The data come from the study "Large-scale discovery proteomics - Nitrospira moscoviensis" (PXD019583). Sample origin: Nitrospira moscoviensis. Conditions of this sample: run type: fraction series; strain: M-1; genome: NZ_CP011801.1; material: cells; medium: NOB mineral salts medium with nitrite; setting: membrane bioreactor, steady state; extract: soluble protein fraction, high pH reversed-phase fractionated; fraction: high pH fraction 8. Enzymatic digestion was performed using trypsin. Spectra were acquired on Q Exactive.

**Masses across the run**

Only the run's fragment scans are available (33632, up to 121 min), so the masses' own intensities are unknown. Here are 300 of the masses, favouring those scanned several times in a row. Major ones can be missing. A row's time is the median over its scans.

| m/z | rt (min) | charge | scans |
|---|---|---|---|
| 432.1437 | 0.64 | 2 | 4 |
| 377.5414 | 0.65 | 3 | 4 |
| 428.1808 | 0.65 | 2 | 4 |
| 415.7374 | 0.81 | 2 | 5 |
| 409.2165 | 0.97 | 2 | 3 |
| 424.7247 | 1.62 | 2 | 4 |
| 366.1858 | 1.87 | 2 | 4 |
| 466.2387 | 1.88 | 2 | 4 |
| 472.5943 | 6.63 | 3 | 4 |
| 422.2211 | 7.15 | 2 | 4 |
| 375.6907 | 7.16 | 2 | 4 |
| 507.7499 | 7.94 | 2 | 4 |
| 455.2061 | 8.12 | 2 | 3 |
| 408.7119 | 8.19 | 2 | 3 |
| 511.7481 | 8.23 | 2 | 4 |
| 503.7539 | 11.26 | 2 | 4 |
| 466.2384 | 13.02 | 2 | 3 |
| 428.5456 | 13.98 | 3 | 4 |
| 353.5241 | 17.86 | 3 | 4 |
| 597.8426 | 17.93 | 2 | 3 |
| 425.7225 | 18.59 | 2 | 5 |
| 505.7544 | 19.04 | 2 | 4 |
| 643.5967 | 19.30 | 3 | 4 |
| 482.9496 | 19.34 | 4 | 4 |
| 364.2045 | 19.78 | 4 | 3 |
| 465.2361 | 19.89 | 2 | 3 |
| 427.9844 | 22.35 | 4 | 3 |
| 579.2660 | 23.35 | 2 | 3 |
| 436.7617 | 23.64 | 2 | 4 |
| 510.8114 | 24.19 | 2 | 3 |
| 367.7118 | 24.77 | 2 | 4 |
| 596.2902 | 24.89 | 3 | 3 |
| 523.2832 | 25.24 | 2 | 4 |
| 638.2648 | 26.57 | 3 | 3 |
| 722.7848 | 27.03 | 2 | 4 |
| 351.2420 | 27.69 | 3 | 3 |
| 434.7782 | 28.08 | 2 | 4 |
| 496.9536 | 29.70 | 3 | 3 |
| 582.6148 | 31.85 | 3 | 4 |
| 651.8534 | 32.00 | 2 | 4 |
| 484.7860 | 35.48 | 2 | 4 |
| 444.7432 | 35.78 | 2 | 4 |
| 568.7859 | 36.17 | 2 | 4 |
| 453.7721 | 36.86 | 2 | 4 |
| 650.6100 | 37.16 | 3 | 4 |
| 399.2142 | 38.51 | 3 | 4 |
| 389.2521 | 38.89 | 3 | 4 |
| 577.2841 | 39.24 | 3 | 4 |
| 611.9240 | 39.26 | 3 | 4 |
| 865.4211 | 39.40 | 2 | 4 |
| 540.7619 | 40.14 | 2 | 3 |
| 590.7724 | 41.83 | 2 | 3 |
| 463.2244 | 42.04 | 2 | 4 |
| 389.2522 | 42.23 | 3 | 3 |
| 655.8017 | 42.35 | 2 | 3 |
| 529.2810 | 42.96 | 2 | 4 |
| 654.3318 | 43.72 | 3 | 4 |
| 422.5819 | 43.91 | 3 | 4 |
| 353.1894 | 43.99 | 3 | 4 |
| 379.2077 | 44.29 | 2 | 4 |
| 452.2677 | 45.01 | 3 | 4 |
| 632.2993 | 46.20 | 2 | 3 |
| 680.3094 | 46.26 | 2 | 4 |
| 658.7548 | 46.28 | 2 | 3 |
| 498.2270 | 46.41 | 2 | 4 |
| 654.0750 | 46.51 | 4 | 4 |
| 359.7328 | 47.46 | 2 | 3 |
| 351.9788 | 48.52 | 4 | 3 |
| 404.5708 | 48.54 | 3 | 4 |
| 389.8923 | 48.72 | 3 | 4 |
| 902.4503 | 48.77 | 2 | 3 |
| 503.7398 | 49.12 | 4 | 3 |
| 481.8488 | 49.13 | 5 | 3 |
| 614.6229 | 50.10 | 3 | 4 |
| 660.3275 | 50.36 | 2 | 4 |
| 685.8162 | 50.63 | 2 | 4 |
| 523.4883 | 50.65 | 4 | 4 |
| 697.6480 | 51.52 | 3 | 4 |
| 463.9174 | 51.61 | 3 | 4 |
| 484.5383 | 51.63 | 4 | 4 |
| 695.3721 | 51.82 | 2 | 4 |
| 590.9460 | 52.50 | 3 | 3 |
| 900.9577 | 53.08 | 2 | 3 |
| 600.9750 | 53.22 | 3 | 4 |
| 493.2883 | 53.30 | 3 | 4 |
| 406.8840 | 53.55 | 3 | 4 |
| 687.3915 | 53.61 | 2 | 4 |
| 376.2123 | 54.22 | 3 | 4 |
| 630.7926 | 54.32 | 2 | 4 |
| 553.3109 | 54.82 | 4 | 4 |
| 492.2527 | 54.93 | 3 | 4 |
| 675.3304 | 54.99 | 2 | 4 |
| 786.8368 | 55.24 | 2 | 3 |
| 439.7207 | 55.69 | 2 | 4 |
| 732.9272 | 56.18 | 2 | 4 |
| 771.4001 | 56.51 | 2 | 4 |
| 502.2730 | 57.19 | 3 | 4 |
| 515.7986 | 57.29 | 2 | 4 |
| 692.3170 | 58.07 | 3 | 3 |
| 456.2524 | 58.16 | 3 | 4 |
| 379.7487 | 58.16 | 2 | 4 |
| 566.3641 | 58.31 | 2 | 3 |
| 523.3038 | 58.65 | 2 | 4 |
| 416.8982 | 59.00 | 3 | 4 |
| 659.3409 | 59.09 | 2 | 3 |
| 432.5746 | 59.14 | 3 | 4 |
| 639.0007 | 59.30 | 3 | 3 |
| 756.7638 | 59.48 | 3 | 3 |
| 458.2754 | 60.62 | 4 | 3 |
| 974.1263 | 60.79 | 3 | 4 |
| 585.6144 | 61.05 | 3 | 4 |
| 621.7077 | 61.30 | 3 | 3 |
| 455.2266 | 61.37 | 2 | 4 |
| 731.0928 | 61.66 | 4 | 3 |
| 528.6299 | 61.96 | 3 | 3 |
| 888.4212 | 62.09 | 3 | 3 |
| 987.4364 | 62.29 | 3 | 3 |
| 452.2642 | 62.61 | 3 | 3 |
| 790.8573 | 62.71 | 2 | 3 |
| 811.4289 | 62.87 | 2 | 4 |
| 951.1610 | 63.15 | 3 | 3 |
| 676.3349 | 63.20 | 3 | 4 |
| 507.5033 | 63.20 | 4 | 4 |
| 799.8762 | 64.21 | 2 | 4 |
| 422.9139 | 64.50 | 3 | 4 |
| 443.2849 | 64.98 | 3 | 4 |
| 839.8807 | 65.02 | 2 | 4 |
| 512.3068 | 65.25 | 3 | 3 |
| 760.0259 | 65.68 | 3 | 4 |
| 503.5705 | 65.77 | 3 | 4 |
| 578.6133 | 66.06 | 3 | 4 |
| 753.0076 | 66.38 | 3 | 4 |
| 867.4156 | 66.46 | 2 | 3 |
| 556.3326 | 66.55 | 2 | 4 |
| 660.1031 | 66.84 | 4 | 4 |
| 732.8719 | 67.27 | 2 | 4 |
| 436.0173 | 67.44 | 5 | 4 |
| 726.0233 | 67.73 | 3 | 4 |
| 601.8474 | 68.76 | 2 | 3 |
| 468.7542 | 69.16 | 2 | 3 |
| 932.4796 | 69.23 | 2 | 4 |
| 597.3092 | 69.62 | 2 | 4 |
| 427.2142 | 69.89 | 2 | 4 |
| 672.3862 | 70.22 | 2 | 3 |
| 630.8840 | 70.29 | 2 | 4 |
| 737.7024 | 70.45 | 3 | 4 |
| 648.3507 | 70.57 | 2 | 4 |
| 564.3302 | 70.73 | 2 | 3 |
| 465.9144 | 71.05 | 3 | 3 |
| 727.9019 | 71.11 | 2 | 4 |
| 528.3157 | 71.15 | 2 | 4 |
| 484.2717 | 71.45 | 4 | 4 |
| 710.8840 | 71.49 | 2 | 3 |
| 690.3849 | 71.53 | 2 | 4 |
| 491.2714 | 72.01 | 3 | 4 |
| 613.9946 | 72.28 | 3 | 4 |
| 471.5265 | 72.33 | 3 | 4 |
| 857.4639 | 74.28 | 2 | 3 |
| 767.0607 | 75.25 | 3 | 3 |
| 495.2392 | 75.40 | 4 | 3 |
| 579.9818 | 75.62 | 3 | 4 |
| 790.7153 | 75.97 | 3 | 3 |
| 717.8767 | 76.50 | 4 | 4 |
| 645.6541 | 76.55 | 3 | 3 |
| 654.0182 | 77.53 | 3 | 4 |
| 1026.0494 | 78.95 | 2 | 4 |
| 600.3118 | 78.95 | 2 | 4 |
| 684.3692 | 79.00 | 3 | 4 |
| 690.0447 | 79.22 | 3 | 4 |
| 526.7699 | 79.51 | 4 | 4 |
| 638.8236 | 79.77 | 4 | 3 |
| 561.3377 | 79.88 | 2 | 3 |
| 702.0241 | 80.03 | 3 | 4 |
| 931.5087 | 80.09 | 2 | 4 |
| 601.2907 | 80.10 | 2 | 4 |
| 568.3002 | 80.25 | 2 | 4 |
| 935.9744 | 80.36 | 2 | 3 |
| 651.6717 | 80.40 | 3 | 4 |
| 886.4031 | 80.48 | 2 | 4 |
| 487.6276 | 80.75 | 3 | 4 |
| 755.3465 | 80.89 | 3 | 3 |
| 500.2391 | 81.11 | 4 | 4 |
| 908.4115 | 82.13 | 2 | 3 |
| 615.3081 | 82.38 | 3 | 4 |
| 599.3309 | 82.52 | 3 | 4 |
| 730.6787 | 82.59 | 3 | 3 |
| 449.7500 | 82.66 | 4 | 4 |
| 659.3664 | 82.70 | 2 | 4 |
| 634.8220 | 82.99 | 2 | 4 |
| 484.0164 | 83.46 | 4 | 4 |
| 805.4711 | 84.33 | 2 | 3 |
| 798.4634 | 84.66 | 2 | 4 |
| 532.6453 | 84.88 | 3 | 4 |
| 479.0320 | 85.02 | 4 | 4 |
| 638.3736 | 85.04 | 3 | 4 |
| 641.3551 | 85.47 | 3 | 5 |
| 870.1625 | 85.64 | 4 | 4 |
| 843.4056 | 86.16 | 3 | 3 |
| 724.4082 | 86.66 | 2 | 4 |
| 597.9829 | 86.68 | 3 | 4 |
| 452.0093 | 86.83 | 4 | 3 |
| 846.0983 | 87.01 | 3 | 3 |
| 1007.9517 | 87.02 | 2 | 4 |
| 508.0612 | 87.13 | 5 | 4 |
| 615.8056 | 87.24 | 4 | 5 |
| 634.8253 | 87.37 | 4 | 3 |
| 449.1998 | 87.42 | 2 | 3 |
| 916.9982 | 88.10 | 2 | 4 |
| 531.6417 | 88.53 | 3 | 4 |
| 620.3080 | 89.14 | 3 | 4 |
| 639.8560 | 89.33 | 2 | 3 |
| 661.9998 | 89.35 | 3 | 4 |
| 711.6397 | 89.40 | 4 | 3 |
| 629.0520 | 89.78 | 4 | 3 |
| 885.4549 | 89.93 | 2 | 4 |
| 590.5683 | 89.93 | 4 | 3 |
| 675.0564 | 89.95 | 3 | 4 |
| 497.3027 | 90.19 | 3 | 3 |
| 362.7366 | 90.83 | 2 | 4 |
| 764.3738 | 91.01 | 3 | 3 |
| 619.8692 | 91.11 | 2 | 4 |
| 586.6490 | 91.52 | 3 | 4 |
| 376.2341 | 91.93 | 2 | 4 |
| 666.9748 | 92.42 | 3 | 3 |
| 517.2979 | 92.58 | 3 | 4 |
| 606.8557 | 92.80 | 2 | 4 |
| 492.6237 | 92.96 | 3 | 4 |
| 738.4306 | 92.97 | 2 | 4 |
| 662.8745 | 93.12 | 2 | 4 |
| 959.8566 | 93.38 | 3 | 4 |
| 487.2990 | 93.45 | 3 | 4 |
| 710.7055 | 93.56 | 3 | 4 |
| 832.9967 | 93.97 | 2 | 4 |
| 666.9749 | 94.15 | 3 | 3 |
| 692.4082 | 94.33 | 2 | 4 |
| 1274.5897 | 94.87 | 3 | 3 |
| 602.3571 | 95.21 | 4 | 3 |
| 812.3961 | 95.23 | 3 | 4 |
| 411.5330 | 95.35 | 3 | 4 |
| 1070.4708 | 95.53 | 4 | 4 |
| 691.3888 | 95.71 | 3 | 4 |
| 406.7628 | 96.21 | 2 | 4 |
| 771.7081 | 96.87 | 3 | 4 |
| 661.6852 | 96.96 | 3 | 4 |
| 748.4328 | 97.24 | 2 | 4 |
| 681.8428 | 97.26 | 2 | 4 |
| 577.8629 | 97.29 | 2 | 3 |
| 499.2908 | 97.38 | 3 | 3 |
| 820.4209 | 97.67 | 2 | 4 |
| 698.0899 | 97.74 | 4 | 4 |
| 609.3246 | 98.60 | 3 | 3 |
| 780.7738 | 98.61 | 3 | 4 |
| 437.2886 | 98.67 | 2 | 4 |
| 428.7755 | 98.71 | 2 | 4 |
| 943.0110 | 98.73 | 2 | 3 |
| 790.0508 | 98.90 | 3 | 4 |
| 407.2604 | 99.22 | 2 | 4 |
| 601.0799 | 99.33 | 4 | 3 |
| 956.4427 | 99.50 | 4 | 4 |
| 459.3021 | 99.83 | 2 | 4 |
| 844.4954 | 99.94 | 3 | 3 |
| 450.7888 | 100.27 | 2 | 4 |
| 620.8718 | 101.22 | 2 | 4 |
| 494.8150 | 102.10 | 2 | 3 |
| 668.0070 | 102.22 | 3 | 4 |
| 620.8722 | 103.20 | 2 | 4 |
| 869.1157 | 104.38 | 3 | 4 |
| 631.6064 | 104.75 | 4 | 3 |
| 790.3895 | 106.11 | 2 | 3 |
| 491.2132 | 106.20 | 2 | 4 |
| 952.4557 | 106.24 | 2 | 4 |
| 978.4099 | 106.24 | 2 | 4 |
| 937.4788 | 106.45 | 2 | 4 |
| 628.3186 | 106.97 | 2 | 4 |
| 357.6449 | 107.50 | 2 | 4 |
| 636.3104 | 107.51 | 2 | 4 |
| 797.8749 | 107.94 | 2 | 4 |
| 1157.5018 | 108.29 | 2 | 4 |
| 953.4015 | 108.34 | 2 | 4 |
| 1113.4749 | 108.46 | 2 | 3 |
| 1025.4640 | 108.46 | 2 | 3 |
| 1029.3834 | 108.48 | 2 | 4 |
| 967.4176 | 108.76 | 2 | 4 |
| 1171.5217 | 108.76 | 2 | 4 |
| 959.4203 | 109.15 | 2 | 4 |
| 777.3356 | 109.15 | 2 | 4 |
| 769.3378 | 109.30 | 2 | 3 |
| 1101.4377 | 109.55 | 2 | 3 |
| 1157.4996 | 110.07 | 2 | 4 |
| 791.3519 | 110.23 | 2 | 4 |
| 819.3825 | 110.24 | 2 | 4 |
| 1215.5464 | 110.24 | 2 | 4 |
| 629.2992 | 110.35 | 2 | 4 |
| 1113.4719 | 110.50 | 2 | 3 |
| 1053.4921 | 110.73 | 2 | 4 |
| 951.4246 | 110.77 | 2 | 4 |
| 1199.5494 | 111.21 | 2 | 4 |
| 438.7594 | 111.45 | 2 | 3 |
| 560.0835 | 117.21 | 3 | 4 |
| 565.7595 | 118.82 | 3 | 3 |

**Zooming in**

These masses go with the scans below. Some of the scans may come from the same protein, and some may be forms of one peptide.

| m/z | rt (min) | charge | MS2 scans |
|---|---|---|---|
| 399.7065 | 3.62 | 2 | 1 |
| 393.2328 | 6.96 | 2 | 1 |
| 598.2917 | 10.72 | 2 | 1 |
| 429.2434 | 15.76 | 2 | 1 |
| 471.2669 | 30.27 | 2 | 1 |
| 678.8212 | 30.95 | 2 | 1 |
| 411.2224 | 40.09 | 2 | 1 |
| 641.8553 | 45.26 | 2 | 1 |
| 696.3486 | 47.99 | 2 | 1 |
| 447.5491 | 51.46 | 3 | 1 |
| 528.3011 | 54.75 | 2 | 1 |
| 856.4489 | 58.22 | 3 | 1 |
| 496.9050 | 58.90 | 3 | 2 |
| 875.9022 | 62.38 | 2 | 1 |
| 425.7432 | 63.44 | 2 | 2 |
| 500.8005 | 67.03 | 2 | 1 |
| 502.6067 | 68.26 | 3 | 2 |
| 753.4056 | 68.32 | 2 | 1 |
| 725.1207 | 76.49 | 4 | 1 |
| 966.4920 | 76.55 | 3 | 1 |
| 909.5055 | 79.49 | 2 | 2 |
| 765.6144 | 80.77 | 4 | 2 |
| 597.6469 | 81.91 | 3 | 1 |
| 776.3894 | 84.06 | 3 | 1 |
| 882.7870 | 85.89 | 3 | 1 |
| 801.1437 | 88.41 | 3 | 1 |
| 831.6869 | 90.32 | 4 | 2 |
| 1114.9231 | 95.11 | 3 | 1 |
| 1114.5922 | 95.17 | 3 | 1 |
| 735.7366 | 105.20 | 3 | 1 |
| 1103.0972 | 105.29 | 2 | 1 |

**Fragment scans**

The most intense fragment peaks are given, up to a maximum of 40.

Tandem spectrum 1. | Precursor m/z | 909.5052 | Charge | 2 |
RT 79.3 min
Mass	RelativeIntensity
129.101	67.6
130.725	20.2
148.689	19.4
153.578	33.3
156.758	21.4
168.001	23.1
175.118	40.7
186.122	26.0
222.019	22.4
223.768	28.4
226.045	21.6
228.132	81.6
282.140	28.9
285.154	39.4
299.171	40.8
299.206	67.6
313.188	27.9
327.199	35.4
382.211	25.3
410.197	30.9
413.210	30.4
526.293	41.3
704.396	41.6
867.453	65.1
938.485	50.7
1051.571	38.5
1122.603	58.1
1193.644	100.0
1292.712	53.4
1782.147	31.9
Fragment annotation:
129.101 y1-18
228.132 b3
285.154 internal GVQ
299.171 internal VQA
299.206 a4
327.199 b4
526.293 b6
704.396 y7
867.453 y8
938.485 y9
1051.571 y10
1122.603 y11
1193.644 y12
1292.712 y13
Suggested sequence: LGGVQAVAALAYGTNTIAK
Confidence in the match: very high
Close rivals: nothing close
From: Histidinol dehydrogenase (hisD, A0A0K2G8J1)

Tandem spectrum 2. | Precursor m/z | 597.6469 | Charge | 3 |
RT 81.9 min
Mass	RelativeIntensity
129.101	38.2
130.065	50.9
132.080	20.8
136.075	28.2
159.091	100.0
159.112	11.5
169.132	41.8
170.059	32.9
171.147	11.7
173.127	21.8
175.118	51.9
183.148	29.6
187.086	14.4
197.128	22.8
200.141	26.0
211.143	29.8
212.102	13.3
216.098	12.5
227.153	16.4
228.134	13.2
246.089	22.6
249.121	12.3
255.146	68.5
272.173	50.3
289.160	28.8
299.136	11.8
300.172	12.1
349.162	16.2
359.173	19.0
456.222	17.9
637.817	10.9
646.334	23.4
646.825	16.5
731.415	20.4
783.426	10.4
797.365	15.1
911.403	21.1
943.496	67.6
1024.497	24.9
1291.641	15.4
Fragment annotation:
159.091 immonium W
175.118 y1
272.173 a2
300.172 b2
349.162 internal PNH
637.817 y11-17^2
646.334 y11^2
731.415 y6
943.496 y8
1291.641 y11
Suggested sequence: WLSIPNHPDWSVAIR
Confidence in the match: high
Close rivals: nothing close
From: Putative long-chain fatty acid outer membrane transporter (NITMOv2_1031, A0A0K2GA58)

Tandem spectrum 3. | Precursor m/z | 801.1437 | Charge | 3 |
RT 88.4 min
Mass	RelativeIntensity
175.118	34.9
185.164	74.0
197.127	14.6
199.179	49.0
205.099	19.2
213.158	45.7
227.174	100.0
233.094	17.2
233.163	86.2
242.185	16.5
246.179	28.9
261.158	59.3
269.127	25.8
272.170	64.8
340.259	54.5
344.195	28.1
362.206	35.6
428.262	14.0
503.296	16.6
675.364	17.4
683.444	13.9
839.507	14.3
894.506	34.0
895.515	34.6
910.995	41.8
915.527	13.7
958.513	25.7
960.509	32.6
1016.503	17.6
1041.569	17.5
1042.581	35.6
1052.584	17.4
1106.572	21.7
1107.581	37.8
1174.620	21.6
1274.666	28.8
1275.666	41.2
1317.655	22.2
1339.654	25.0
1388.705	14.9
Fragment annotation:
199.179 a2
227.174 b2
246.179 y2
340.259 b3
683.444 y7
910.995 y18^2
915.527 y9
1052.584 y10
Suggested sequence: ILLIKPSSLGDIVHTMPVVAAVK
Confidence in the match: high
Close rivals: nothing close
From: Putative Lipopolysaccharide heptosyltransferase II (NITMOv2_3526, A0A0K2GG45)

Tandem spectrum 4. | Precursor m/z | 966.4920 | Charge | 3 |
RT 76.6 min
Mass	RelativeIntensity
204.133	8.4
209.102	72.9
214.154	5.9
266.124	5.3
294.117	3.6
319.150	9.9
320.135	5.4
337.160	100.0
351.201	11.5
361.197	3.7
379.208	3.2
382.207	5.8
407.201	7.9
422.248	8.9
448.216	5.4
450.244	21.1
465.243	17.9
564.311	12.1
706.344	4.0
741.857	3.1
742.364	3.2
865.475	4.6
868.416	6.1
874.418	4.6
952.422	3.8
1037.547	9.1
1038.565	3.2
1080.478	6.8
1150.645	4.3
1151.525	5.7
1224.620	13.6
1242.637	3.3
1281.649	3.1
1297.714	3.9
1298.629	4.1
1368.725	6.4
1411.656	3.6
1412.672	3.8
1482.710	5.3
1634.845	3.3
Fragment annotation:
204.133 y2
209.102 b2
266.124 internal HQ
319.150 b3-18
320.135 b3-17
337.160 b3
351.201 y3
379.208 internal HQI
382.207 internal PGVQ
422.248 a4
448.216 y4-17
450.244 b4
465.243 y4
564.311 y5
865.475 y8
874.418 b16^2
1150.645 y11
1224.620 y23^2
1297.714 y12
Suggested sequence: AHQIPGVQTC(+57.02)ATHQAFLATSTIVNFGK
Confidence in the match: high
Close rivals: nothing close
From: TniQ domain-containing protein (NITMOv2_0117, A0A0K2G7H6)

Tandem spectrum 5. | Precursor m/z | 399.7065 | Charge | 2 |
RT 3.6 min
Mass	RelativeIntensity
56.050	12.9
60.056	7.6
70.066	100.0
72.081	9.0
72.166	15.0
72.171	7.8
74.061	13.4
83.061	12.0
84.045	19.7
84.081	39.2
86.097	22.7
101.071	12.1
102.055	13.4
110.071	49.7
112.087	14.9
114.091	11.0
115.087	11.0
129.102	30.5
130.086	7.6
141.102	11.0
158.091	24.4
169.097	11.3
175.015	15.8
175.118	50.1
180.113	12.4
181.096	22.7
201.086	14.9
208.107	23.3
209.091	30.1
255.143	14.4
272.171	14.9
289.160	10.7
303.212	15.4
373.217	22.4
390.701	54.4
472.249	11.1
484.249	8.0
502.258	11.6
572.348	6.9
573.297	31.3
Fragment annotation:
70.066 immonium P
74.061 immonium T
84.045 immonium E-18
101.071 a1
102.055 immonium E
112.087 immonium R-17
141.102 internal PA-28
158.091 y1-17
169.097 internal PA
175.118 y1
201.086 internal AE
208.107 b2-18
209.091 b2-17
255.143 y2-17
272.171 y2
373.217 y3
390.701 prec-18^2
484.249 y4-18
502.258 y4
573.297 y5
Suggested sequence: QPAETPR
Confidence in the match: very high
Close rivals: nothing close
From: TniQ domain-containing protein (NITMOv2_0117, A0A0K2G7H6)

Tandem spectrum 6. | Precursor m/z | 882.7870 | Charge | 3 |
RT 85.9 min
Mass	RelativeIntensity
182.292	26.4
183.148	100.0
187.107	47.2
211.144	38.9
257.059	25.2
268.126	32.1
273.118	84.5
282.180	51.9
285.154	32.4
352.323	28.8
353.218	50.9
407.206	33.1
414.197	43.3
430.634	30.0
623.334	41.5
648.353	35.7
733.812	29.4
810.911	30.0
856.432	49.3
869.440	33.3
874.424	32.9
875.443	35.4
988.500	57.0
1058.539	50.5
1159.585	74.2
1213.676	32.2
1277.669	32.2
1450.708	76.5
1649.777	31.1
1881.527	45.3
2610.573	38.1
Fragment annotation:
187.107 b2
273.118 internal TGN
282.180 internal PIA
285.154 internal AVN
353.218 internal PIAA
407.206 y3
648.353 y6
810.911 y15^2
988.500 y19^2
1058.539 y10
1159.585 y11
1450.708 y13
Suggested sequence: SVTGNPIAAVNGIYQTTTHAGAITMR via the M+2 peak
Confidence in the match: high
Close rivals: nothing close
From: Putative long-chain fatty acid outer membrane transporter (NITMOv2_1031, A0A0K2GA58)

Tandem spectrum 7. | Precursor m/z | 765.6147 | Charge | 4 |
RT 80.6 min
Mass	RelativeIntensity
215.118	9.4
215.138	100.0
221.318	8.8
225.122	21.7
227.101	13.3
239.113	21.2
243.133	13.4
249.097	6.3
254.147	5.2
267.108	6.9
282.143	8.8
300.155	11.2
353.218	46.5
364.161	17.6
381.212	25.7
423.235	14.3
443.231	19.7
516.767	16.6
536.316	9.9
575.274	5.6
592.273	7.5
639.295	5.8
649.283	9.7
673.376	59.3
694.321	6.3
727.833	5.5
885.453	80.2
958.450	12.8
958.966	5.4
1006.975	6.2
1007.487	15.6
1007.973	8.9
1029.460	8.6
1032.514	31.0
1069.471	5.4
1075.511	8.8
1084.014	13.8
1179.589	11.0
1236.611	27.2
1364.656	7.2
Fragment annotation:
215.138 a2
225.122 b2-18
227.101 internal PE
239.113 internal EH-28
243.133 b2
249.097 internal EH-18
267.108 internal EH
282.143 b3-18
300.155 b3
364.161 internal PEH
381.212 b4-18
423.235 y3
443.231 y7^2
516.767 y8^2
536.316 y4
639.295 y16^3
673.376 y5
885.453 y7
958.450 y16^2
1006.975 y17^2
1029.460 b10-18
1032.514 y8
1075.511 y19-17^2
1084.014 y19^2
1179.589 y9
1236.611 y10
1364.656 y11
Suggested sequence: EIGVMPEHPGPPPENNQGFFPDHLFTR
Confidence in the match: very high
Close rivals: nothing close
From: TniQ domain-containing protein (NITMOv2_0117, A0A0K2G7H6)

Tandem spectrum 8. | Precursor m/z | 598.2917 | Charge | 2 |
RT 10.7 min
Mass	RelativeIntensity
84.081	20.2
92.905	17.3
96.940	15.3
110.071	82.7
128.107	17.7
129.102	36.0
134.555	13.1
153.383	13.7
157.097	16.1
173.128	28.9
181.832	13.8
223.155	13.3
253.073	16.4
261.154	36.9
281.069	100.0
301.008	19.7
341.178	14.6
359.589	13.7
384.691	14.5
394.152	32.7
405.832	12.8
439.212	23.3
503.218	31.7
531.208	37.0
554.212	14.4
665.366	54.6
Fragment annotation: nothing assigned
Suggested sequence: unidentified

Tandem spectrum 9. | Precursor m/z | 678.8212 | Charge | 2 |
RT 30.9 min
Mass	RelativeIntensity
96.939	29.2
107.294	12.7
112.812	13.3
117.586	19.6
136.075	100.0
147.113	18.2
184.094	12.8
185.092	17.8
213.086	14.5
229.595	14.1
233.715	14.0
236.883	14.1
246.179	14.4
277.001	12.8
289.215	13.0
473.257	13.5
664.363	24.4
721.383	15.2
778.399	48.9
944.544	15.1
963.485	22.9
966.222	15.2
Fragment annotation:
136.075 immonium Y
147.113 y1
213.086 b2-18
246.179 y2
664.363 y6
721.383 y7
778.399 y8
963.485 y10
Suggested sequence: ETYGQGGPGYTVK
Confidence in the match: very high
Close rivals: nothing close
From: Peptidyl-prolyl cis-trans isomerase (ppiA, A0A0K2G8B9)

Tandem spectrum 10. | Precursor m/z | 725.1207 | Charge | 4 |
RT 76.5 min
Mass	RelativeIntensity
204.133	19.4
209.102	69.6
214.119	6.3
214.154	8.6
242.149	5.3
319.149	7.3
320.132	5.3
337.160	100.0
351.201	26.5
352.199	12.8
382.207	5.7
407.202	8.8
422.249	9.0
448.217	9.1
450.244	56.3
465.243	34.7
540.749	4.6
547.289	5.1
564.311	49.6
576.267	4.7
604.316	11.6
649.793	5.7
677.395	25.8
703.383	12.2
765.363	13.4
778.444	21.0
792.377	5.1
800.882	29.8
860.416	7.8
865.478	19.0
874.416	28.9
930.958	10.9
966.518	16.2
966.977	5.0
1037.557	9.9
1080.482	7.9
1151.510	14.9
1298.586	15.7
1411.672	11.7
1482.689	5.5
Same neutral mass as scan 4, at another charge and at about the same time. Shared peaks include scan 4's b3, b4, b16^2, y2, y3, y4, y5 and y8.
Fragment annotation:
204.133 y2
209.102 b2
214.119 internal VN
214.154 internal QI-28
242.149 internal QI
319.149 b3-18
320.132 b3-17
337.160 b3
351.201 y3
352.199 b7^2
382.207 internal PGVQ
422.249 a4
448.217 y4-17
450.244 b4
465.243 y4
564.311 y5
604.316 b6
677.395 y6
703.383 b7
765.363 b14^2
778.444 y7
792.377 b15-17^2
800.882 b15^2
865.478 y8
874.416 b16^2
930.958 b17^2
966.518 y9
1037.557 y10
Suggested sequence: AHQIPGVQTC(+57.02)ATHQAFLATSTIVNFGK
Confidence in the match: very high
Close rivals: nothing close
From: TniQ domain-containing protein (NITMOv2_0117, A0A0K2G7H6)

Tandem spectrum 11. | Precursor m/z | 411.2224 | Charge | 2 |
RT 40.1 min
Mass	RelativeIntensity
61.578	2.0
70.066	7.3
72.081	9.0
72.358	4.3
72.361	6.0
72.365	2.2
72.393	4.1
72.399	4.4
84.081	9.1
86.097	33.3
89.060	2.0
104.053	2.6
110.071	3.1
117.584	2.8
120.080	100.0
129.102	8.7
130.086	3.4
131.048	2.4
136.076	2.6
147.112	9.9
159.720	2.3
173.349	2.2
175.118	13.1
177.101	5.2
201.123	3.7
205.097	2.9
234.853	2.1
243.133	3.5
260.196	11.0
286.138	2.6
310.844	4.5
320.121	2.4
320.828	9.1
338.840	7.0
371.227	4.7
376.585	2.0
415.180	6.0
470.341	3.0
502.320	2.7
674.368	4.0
Fragment annotation:
84.081 immonium K-17
86.097 immonium L/I
120.080 immonium F
129.102 y1-18
130.086 y1-17
147.112 y1
177.101 a2
205.097 b2
243.133 internal IE
260.196 y2
286.138 internal GDI
320.121 b3
371.227 y3-18
415.180 internal GDIE
502.320 y4
674.368 y6
Suggested sequence: FGDIEIK
Confidence in the match: very high
Close rivals: nothing close
From: Peptidyl-prolyl cis-trans isomerase (ppiA, A0A0K2G8B9)

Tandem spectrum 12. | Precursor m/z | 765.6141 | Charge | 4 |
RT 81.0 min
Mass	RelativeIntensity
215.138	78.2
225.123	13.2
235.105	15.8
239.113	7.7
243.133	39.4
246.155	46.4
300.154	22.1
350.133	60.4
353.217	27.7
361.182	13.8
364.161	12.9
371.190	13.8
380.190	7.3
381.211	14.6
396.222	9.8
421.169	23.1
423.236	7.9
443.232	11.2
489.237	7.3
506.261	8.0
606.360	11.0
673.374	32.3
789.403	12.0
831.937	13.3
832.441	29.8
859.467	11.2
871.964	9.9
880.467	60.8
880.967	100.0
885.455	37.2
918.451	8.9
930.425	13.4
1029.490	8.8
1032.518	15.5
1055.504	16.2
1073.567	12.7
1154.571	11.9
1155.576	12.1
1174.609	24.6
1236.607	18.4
Same precursor as scan 7 and at about the same time. Recurring here: scan 7's b2, b3, y3, y5, y7, y7^2, y8 and y10.
Fragment annotation:
215.138 a2
225.123 b2-18
243.133 b2
300.154 b3
364.161 internal PEH
381.211 b4-18
423.236 y3
443.232 y7^2
673.374 y5
885.455 y7
1029.490 b10-18
1032.518 y8
1236.607 y10
Suggested sequence: EIGVMPEHPGPPPENNQGFFPDHLFTR
Confidence in the match: high
Close rivals: nothing close
From: TniQ domain-containing protein (NITMOv2_0117, A0A0K2G7H6)
Further peaks fit a co-eluting peptide: AYDALPPGGALIVHESLIDDAR [z=3] - b2 235.105, y2 246.155, b3 350.133, y3 361.182, b4 421.169, y7 789.403, y8 918.451, y9 1055.504, y10 1154.571

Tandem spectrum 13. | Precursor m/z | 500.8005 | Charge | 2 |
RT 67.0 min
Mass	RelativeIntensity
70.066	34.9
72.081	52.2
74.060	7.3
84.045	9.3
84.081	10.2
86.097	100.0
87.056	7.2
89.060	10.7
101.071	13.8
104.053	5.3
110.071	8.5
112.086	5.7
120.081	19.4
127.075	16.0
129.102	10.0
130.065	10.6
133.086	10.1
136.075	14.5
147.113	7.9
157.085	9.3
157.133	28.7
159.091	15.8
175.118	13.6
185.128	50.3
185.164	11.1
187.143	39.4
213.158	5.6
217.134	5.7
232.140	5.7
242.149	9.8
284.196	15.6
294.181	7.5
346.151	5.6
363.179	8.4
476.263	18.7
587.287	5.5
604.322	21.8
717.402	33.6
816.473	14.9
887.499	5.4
Fragment annotation:
72.081 immonium V
84.045 immonium Q-17
86.097 immonium L/I
101.071 immonium Q
104.053 immonium M
112.086 immonium R-17
157.133 a2
175.118 y1
185.128 b2
185.164 internal VL-28
213.158 internal VL
232.140 y2
242.149 internal LQ
284.196 b3
346.151 y3-17
363.179 y3
476.263 y4
604.322 y5
717.402 y6
816.473 y7
Suggested sequence: LAVLQLMGR
Confidence in the match: very high
Close rivals: nothing close
From: Metallophosphoesterase (NITMOv2_4169, A0A0K2GI66)

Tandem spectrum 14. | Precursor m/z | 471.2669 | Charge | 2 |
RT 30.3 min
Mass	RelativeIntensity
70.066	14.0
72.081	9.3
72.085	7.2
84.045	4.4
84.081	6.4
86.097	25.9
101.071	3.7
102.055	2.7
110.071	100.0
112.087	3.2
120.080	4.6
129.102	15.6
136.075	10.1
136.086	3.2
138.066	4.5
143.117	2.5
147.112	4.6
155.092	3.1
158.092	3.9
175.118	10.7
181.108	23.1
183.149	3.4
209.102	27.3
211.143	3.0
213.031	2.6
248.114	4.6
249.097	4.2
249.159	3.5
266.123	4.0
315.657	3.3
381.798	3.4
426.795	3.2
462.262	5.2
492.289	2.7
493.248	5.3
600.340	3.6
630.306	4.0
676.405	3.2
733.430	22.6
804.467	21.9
Fragment annotation:
86.097 immonium L/I
110.071 immonium H
112.087 immonium R-17
120.080 immonium F
158.092 y1-17
175.118 y1
181.108 a2
209.102 b2
248.114 b3-18
266.123 b3
462.262 prec-18^2
492.289 y4
676.405 y6
733.430 y7
804.467 y8
Suggested sequence: HAGALFLGR
Confidence in the match: very high
Close rivals: nothing close
From: Histidinol dehydrogenase (hisD, A0A0K2G8J1)

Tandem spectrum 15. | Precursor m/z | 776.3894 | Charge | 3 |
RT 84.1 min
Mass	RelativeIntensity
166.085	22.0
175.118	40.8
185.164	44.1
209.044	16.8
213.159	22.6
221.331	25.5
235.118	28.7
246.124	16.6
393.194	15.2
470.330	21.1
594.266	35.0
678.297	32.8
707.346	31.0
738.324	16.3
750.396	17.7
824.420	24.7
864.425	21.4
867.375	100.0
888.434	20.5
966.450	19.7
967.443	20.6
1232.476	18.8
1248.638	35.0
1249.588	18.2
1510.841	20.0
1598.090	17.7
Fragment annotation:
175.118 y1
185.164 a2
213.159 b2
235.118 internal PH
594.266 y5
707.346 y6
867.375 y7
966.450 y8
1248.638 b13
Suggested sequence: LVGDPHFSPLAGGLVC(+57.02)LTC(+57.02)ASR
Confidence in the match: high
Close rivals: nothing close
From: DNA repair protein RecO (recO, A0A0K2GFT7)

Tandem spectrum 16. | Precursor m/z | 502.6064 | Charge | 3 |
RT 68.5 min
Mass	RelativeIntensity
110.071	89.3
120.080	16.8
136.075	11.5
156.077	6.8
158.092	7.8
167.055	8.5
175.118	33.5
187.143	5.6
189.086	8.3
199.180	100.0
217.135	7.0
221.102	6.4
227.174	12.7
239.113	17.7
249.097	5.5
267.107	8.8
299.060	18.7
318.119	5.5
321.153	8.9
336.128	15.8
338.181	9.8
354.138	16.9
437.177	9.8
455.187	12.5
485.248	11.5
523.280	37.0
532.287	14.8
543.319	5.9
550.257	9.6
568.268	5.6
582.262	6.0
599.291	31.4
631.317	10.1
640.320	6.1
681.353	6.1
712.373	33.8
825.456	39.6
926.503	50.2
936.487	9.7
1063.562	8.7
Fragment annotation:
110.071 immonium H
120.080 immonium F
136.075 immonium Y
158.092 y1-17
175.118 y1
199.180 a2
221.102 internal HT-18
227.174 b2
239.113 internal HT
249.097 internal EH-18
267.107 internal EH
321.153 y2-17
336.128 internal SEH-18
338.181 y2
354.138 internal SEH
455.187 internal SEHT
485.248 y3
523.280 y8-18^2
532.287 y8^2
582.262 y4-17
599.291 y4
631.317 y10-18^2
640.320 y10^2
681.353 b6
712.373 y5
825.456 y6
926.503 y7
1063.562 y8
Suggested sequence: LISEHTLLNFYR
Confidence in the match: very high
Close rivals: nothing close
From: TniQ domain-containing protein (NITMOv2_0117, A0A0K2G7H6)

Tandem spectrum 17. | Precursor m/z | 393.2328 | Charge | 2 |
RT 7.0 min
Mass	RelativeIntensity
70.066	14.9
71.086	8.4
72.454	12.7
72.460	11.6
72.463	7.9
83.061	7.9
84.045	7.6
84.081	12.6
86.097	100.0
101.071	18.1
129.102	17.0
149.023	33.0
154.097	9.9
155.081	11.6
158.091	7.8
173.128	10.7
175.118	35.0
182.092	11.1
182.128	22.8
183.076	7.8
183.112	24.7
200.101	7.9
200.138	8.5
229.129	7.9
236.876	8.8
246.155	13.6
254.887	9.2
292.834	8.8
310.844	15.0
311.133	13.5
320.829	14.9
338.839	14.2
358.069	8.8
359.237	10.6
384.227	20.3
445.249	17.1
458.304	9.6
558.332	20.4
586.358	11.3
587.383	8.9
Fragment annotation:
84.045 immonium Q-17
86.097 immonium L/I
101.071 a1
158.091 y1-17
175.118 y1
182.092 b2-18
183.076 b2-17
200.101 b2
229.129 y2-17
246.155 y2
311.133 b3-17
359.237 y3
384.227 prec-18^2
458.304 y4
586.358 y5
Suggested sequence: QAQVIAR
Confidence in the match: very high
Close rivals: nothing close
From: Uncharacterized protein (NITMOv2_3137, A0A0K2GF06)

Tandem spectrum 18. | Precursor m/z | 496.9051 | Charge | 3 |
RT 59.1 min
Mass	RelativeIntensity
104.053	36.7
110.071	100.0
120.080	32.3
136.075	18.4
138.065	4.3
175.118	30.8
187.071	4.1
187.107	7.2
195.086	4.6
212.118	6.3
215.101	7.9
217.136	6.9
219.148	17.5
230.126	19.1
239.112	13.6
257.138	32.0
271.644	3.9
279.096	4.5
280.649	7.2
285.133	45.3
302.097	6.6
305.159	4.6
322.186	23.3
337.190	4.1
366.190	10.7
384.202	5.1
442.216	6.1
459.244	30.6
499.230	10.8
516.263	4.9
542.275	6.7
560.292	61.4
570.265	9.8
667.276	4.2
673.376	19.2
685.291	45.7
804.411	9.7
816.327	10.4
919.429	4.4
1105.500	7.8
Fragment annotation:
104.053 immonium M
110.071 immonium H
120.080 immonium F
175.118 y1
187.071 internal DA
187.107 internal VD-28
215.101 internal VD
230.126 y3^2
239.112 internal TH
257.138 a2
271.644 y4-18^2
280.649 y4^2
285.133 b2
302.097 internal DAD
305.159 y2-17
322.186 y2
337.190 y5^2
366.190 b3-18
384.202 b3
442.216 y3-17
459.244 y3
499.230 b4
542.275 y4-18
560.292 y4
570.265 b5
667.276 b6-18
673.376 y5
685.291 b6
804.411 y6
816.327 b7
919.429 y7
1105.500 y9
Suggested sequence: HFVDADMLTHFR
Confidence in the match: very high
Close rivals: nothing close
From: TniQ domain-containing protein (NITMOv2_0117, A0A0K2G7H6)

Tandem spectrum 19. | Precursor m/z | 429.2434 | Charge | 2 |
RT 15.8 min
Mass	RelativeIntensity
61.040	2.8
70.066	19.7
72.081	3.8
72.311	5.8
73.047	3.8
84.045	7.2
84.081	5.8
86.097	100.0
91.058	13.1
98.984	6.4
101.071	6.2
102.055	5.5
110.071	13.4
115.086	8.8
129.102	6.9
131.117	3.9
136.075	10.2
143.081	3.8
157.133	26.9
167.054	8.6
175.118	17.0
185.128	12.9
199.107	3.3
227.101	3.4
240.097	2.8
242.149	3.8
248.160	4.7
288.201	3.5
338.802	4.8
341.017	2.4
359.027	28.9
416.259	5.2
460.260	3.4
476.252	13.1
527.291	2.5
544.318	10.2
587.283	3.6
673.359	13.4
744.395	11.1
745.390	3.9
Fragment annotation:
84.045 immonium E-18
86.097 immonium L/I
101.071 immonium Q
102.055 immonium E
157.133 a2
175.118 y1
185.128 b2
242.149 internal QL
288.201 y2
416.259 y3
527.291 y4-17
544.318 y4
673.359 y5
744.395 y6
Suggested sequence: LAEQQLR
Confidence in the match: very high
Close rivals: nothing close
From: TniQ domain-containing protein (NITMOv2_0117, A0A0K2G7H6)

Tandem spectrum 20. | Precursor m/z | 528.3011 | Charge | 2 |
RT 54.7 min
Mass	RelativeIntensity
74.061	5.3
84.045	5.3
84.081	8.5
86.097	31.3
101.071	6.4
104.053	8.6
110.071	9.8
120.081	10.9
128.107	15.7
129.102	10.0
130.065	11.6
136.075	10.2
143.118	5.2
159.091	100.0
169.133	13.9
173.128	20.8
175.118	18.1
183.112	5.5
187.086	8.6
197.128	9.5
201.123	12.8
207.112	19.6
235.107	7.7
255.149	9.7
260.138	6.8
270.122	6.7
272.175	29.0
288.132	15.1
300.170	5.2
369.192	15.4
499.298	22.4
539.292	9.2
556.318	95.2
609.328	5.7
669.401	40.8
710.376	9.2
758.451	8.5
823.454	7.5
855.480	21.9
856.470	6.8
Fragment annotation:
74.061 immonium T
86.097 immonium L/I
159.091 immonium W
173.128 a2
175.118 y1
183.112 b2-18
201.123 b2
260.138 internal TW-28
270.122 internal TW-18
272.175 internal WI-28
288.132 internal TW
300.170 internal WI
369.192 b3-18
499.298 y5
539.292 b5-18
556.318 y6
669.401 y7
855.480 y8
Suggested sequence: VTWIGPGGIR
Confidence in the match: very high
Close rivals: nothing close
From: TniQ domain-containing protein (NITMOv2_0117, A0A0K2G7H6)

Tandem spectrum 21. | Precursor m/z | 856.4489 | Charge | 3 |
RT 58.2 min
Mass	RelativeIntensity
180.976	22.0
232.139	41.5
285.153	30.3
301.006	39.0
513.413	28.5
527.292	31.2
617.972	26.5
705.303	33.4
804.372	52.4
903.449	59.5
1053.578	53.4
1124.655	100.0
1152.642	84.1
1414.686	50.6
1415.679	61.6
Fragment annotation:
527.292 b10^2
705.303 y7
804.372 y8
903.449 y9
1053.578 b10
1124.655 a11
1152.642 b11
1414.686 y15
1415.679 y15+i
Suggested sequence: LLRPANYPAGVPGNGSVVVESAGGER via the M+1 peak
Confidence in the match: low
Close rivals: nothing close
From: Metallophosphoesterase (NITMOv2_4169, A0A0K2GI66), if the peptide is right

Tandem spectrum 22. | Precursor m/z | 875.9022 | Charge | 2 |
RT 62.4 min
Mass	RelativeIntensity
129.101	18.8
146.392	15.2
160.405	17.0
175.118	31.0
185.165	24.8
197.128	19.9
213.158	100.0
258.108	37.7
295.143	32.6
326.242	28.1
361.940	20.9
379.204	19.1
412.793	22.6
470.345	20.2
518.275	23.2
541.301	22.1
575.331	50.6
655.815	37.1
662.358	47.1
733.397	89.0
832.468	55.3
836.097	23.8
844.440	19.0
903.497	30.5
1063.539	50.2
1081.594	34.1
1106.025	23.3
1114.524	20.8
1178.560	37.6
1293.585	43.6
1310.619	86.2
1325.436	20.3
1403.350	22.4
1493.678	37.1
Fragment annotation:
175.118 y1
197.128 internal PV
258.108 b2
379.204 y3
575.331 y5
662.358 y6
733.397 y7
832.468 y8
903.497 y9
1063.539 y10
1178.560 y11
1293.585 y12
1493.678 y14
Suggested sequence: QESLDDC(+57.02)AVASPVFGR
Confidence in the match: very high
Close rivals: nothing close
From: TniQ domain-containing protein (NITMOv2_0117, A0A0K2G7H6)

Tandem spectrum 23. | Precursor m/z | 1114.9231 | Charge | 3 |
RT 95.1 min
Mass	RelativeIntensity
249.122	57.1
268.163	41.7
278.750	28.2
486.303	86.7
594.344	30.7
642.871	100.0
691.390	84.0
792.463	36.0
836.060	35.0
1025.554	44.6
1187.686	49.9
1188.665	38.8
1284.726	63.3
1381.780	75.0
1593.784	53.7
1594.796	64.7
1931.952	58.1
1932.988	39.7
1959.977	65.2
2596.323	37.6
Fragment annotation:
249.122 b2
268.163 internal PIG
594.344 y11^2
642.871 y12^2
691.390 y13^2
792.463 y7
1187.686 y11
1284.726 y12
1381.780 y13
1959.977 b19
Suggested sequence: FTSQTGGSVANERPFPIGLPPPGQLFVTANLK via the M+2 peak
Confidence in the match: low
Close rivals: nothing close
From: Putative long-chain fatty acid outer membrane transporter (NITMOv2_1031, A0A0K2GA58), if the peptide is right

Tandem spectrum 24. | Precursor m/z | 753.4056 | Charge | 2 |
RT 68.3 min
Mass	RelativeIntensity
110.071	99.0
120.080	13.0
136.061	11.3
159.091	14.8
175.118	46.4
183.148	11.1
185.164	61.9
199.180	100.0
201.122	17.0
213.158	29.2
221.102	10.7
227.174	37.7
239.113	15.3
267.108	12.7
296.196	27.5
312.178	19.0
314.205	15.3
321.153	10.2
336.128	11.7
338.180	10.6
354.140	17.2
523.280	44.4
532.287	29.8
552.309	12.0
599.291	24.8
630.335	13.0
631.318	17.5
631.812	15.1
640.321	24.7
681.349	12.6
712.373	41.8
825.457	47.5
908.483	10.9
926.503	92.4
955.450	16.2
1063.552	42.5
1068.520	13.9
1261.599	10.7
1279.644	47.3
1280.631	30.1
Same neutral mass as scan 16, in a different charge state and at about the same time. Shared peaks include scan 16's y2, y4, y5, y6, y7, y8, y8^2 and y10^2.
Fragment annotation:
110.071 immonium H
120.080 immonium F
175.118 y1
199.180 a2
201.122 internal IS
221.102 internal HT-18
227.174 b2
239.113 internal HT
267.108 internal EH
296.196 b3-18
314.205 b3
321.153 y2-17
336.128 internal SEH-18
338.180 y2
354.140 internal SEH
523.280 y8-18^2
532.287 y8^2
599.291 y4
631.318 y10-18^2
631.812 y10-17^2
640.321 y10^2
681.349 b6
712.373 y5
825.457 y6
908.483 y7-18
926.503 y7
1063.552 y8
1279.644 y10
Suggested sequence: LISEHTLLNFYR
Confidence in the match: very high
Close rivals: nothing close
From: TniQ domain-containing protein (NITMOv2_0117, A0A0K2G7H6)

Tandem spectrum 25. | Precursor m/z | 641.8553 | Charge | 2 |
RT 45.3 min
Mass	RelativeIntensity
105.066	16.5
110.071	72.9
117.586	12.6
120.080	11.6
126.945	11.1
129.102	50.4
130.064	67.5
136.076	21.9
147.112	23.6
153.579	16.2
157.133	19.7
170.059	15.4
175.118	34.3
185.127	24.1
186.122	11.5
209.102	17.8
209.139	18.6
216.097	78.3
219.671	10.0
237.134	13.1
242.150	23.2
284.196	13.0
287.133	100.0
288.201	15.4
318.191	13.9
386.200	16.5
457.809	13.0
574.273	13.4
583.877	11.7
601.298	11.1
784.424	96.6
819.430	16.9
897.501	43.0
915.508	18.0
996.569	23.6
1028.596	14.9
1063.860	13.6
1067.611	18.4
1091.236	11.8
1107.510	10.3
Fragment annotation:
175.118 y1
216.097 b2
284.196 internal AVL
287.133 b3
288.201 y2
386.200 b4
784.424 y7
897.501 y8
996.569 y9
1067.611 y10
Suggested sequence: SQAVLPVNGELR
Confidence in the match: very high
Close rivals: nothing close
From: Putative long-chain fatty acid outer membrane transporter (NITMOv2_1031, A0A0K2GA58)

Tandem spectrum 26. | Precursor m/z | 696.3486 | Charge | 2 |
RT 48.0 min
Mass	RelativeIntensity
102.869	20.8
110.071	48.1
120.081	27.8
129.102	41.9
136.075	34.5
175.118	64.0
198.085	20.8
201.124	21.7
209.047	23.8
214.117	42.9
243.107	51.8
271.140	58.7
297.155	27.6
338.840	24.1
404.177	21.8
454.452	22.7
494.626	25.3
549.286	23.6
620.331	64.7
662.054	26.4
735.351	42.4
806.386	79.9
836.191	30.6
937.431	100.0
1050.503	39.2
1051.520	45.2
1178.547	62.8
Fragment annotation:
175.118 y1
201.124 internal SI
214.117 b2
243.107 internal NGA
271.140 b3
549.286 y5
620.331 y6
735.351 y7
806.386 y8
937.431 y9
1050.503 y10
Suggested sequence: VNGALMADASSSIR
Confidence in the match: very high
Close rivals: nothing close
From: Putative long-chain fatty acid outer membrane transporter (NITMOv2_1031, A0A0K2GA58)

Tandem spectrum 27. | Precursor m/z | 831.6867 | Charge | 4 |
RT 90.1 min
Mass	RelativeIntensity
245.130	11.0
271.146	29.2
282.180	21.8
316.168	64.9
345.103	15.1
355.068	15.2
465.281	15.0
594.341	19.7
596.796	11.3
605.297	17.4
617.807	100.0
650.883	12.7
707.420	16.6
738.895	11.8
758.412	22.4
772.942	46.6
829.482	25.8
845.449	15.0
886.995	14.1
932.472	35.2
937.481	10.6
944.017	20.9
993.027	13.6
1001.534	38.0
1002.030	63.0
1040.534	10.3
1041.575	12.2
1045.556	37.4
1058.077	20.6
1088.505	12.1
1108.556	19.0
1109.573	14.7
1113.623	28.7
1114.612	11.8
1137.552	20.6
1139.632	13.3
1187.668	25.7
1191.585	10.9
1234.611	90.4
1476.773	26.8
Fragment annotation: nothing assigned
Suggested sequence: no peptide assigned

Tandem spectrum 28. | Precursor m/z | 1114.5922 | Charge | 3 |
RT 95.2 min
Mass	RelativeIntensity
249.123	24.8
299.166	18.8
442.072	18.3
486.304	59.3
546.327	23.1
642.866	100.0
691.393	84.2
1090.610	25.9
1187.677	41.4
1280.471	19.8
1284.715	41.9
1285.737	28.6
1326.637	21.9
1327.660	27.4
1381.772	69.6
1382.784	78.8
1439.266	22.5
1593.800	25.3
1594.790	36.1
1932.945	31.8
Fragment annotation:
249.123 b2
546.327 y5
642.866 y12^2
691.393 y13^2
1090.610 y10
1187.677 y11
1284.715 y12
1381.772 y13
1382.784 y13+i
1439.266 y28^2
Suggested sequence: FTSQTGGSVANERPFPIGLPPPGQLFVTANLK via the M+1 peak
Confidence in the match: low
Close rivals: nothing close
From: Putative long-chain fatty acid outer membrane transporter (NITMOv2_1031, A0A0K2GA58), if the peptide is right

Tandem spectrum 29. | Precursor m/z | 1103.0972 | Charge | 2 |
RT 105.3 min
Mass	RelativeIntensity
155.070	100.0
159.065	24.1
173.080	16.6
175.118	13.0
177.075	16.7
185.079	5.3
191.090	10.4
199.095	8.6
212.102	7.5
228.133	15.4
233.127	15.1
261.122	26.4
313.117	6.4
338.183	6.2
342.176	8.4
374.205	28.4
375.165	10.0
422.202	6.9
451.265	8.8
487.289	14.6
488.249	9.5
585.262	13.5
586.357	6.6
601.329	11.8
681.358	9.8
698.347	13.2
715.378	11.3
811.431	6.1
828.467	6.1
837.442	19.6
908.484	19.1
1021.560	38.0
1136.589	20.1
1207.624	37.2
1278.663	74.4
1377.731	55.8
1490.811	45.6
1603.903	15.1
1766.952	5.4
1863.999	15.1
Fragment annotation:
175.118 y1
212.102 internal NP
228.133 b3
233.127 internal PY-28
261.122 internal PY
338.183 y2
342.176 b4
374.205 internal PYL
375.165 internal NPY
422.202 b5-17
451.265 y3
487.289 internal PYLL
488.249 internal INPY
585.262 b6-17
586.357 internal PYLLV
681.358 y5
698.347 b7-17
715.378 b7
811.431 b8-17
828.467 b8
837.442 y7
908.484 y8
1021.560 y9
1136.589 y10
1207.624 y11
1278.663 y12
1377.731 y13
1490.811 y14
1603.903 y15
1766.952 y16
1863.999 y17
Suggested sequence: GGINPYLLVAADIAGVTEIYR
Confidence in the match: very high
Close rivals: nothing close
From: Histidinol dehydrogenase (hisD, A0A0K2G8J1)

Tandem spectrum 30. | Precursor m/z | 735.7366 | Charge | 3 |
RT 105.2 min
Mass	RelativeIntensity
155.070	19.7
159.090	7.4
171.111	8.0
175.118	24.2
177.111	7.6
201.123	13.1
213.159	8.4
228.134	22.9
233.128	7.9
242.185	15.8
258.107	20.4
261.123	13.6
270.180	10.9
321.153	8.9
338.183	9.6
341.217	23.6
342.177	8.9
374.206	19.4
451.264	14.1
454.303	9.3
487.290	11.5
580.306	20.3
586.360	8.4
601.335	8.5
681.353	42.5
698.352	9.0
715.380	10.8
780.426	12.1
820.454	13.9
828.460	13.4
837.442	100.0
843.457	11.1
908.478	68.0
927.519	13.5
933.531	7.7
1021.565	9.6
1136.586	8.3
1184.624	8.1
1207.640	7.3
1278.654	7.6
The same neutral mass as scan 29, in a different charge state and at about the same time. Shared peaks include that scan's y3, y5, y7, y8, y9, y10, y11 and y12.
Fragment annotation:
171.111 internal GI
175.118 y1
201.123 internal VT
213.159 internal LV
228.134 b3
233.128 internal PY-28
258.107 internal AAD
261.123 internal PY
321.153 y2-17
338.183 y2
341.217 internal IAGV
342.177 b4
374.206 internal PYL
451.264 y3
487.290 internal PYLL
580.306 y4
586.360 internal PYLLV
681.353 y5
698.352 b7-17
715.380 b7
780.426 y6
828.460 b8
837.442 y7
908.478 y8
927.519 b9
1021.565 y9
1136.586 y10
1184.624 b12
1207.640 y11
1278.654 y12
Suggested sequence: GGINPYLLVAADIAGVTEIYR
Confidence in the match: high
Close rivals: nothing close
From: Histidinol dehydrogenase (hisD, A0A0K2G8J1)

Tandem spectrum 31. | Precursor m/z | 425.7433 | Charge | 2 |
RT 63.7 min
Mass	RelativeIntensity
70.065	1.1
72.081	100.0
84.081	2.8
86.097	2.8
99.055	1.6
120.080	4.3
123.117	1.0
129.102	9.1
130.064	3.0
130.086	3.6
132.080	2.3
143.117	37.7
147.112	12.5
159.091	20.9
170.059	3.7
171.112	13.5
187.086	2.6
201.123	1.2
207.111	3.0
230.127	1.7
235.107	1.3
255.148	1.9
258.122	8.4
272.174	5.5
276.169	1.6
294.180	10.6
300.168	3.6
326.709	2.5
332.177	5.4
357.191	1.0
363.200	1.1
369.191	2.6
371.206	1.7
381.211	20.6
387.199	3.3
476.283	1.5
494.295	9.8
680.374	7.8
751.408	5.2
Fragment annotation:
72.081 immonium V
84.081 immonium K-17
86.097 immonium L/I
120.080 immonium F
129.102 y1-18
130.086 y1-17
143.117 a2
147.112 y1
159.091 immonium W
171.112 b2
201.123 internal LS
207.111 internal SF-28
230.127 internal AW-28
235.107 internal SF
258.122 internal AW
272.174 internal WL-28
276.169 y2-18
294.180 y2
300.168 internal WL
332.177 y5-17^2
357.191 b3
363.200 y3-18
369.191 internal WLS-18
371.206 internal AWL
381.211 y3
387.199 internal WLS
476.283 y4-18
494.295 y4
680.374 y5
751.408 y6
Suggested sequence: VAWLSFK
Confidence in the match: very high
Close rivals: nothing close
From: TniQ domain-containing protein (NITMOv2_0117, A0A0K2G7H6)

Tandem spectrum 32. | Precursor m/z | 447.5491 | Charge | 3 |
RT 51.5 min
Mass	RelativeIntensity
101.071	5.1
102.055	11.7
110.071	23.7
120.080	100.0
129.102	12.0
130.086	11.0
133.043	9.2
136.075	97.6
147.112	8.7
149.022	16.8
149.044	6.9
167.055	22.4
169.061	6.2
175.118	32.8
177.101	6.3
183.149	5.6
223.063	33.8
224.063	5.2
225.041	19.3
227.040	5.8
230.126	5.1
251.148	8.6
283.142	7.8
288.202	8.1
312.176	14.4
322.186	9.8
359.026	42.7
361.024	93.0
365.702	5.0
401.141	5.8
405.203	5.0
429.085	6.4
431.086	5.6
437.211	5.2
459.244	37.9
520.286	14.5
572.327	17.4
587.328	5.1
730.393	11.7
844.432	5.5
Fragment annotation:
102.055 a1
110.071 immonium H
120.080 immonium F
136.075 immonium Y
169.061 b2-18
175.118 y1
230.126 y3^2
312.176 y2
365.702 y6^2
459.244 y3
572.327 y4
730.393 y6
844.432 y7
Suggested sequence: EGFYNGTIFHR
Confidence in the match: very high
Close rivals: nothing close
From: Peptidyl-prolyl cis-trans isomerase (ppiA, A0A0K2G8B9)

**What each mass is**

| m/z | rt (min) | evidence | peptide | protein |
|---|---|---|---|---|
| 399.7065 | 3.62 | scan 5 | QPAETPR | TniQ domain-containing protein (A0A0K2G7H6) |
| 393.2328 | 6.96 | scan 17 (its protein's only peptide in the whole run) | QAQVIAR | Uncharacterized protein (A0A0K2GF06) (rests on one peptide) |
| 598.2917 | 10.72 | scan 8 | not assigned | - |
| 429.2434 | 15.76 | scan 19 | LAEQQLR | TniQ domain-containing protein (A0A0K2G7H6) |
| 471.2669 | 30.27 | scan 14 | HAGALFLGR | hisD |
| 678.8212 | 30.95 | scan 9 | ETYGQGGPGYTVK | ppiA |
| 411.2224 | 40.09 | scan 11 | FGDIEIK | ppiA |
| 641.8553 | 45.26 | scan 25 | SQAVLPVNGELR | Putative long-chain fatty acid outer membrane transporter (A0A0K2GA58) |
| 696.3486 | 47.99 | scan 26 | VNGALMADASSSIR | Putative long-chain fatty acid outer membrane transporter (A0A0K2GA58) |
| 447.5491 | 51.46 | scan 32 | EGFYNGTIFHR | ppiA |
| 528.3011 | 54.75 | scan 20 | VTWIGPGGIR | TniQ domain-containing protein (A0A0K2G7H6) |
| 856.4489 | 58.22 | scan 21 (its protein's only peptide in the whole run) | LLRPANYPAGVPGNGSVVVESAGGER via the M+1 peak (uncertain) | Metallophosphoesterase (A0A0K2GI66), if the peptide is right (rests on one peptide) |
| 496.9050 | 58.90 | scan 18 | HFVDADMLTHFR | TniQ domain-containing protein (A0A0K2G7H6) |
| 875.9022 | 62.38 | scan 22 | QESLDDC(+57.02)AVASPVFGR | TniQ domain-containing protein (A0A0K2G7H6) |
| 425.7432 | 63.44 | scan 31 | VAWLSFK | TniQ domain-containing protein (A0A0K2G7H6) |
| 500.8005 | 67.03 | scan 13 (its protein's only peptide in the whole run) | LAVLQLMGR | Metallophosphoesterase (A0A0K2GI66) (rests on one peptide) |
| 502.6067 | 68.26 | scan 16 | LISEHTLLNFYR | TniQ domain-containing protein (A0A0K2G7H6) |
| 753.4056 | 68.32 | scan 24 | LISEHTLLNFYR | TniQ domain-containing protein (A0A0K2G7H6) |
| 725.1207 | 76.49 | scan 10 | AHQIPGVQTC(+57.02)ATHQAFLATSTIVNFGK | TniQ domain-containing protein (A0A0K2G7H6) |
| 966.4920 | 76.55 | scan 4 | AHQIPGVQTC(+57.02)ATHQAFLATSTIVNFGK | TniQ domain-containing protein (A0A0K2G7H6) |
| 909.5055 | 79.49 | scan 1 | LGGVQAVAALAYGTNTIAK | hisD |
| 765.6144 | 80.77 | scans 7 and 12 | EIGVMPEHPGPPPENNQGFFPDHLFTR | TniQ domain-containing protein (A0A0K2G7H6) |
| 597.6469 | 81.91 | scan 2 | WLSIPNHPDWSVAIR | Putative long-chain fatty acid outer membrane transporter (A0A0K2GA58) |
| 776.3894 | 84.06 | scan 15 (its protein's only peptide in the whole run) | LVGDPHFSPLAGGLVC(+57.02)LTC(+57.02)ASR | recO (rests on one peptide) |
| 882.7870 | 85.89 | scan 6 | SVTGNPIAAVNGIYQTTTHAGAITMR via the M+2 peak | Putative long-chain fatty acid outer membrane transporter (A0A0K2GA58) |
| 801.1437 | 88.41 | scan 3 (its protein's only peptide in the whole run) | ILLIKPSSLGDIVHTMPVVAAVK | Putative Lipopolysaccharide heptosyltransferase II (A0A0K2GG45) (rests on one peptide) |
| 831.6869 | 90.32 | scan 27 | not assigned | - |
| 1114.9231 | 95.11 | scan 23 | FTSQTGGSVANERPFPIGLPPPGQLFVTANLK via the M+2 peak (uncertain) | Putative long-chain fatty acid outer membrane transporter (A0A0K2GA58), if the peptide is right |
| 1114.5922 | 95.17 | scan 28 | FTSQTGGSVANERPFPIGLPPPGQLFVTANLK via the M+1 peak (uncertain) | Putative long-chain fatty acid outer membrane transporter (A0A0K2GA58), if the peptide is right |
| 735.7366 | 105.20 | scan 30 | GGINPYLLVAADIAGVTEIYR | hisD |
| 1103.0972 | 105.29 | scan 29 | GGINPYLLVAADIAGVTEIYR | hisD |

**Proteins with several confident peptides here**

- Scans 1, 14, 29 and 30: 3 peptides of Histidinol dehydrogenase (hisD, A0A0K2G8J1). These scans cover residues 164-203 and 343-351 of its 427 residues.
- Scans 2, 6, 25 and 26: 4 peptides of Putative long-chain fatty acid outer membrane transporter (NITMOv2_1031, A0A0K2GA58). These scans cover residues 248-273, 341-355 and 430-455 of its 458 residues. Scans 23 and 28 may belong here too.
- Scans 4, 5, 7, 10, 12, 16, 18, 19, 20, 22, 24 and 31: 9 peptides of TniQ domain-containing protein (NITMOv2_0117, A0A0K2G7H6). These scans cover residues 75-98, 148-174, 237-243, 259-268, 291-331 and 360-375 of its 378 residues.
- Scans 9, 11 and 32: 3 peptides of Peptidyl-prolyl cis-trans isomerase (ppiA, A0A0K2G8B9). These scans cover residues 61-67, 86-96 and 117-129 of its 210 residues.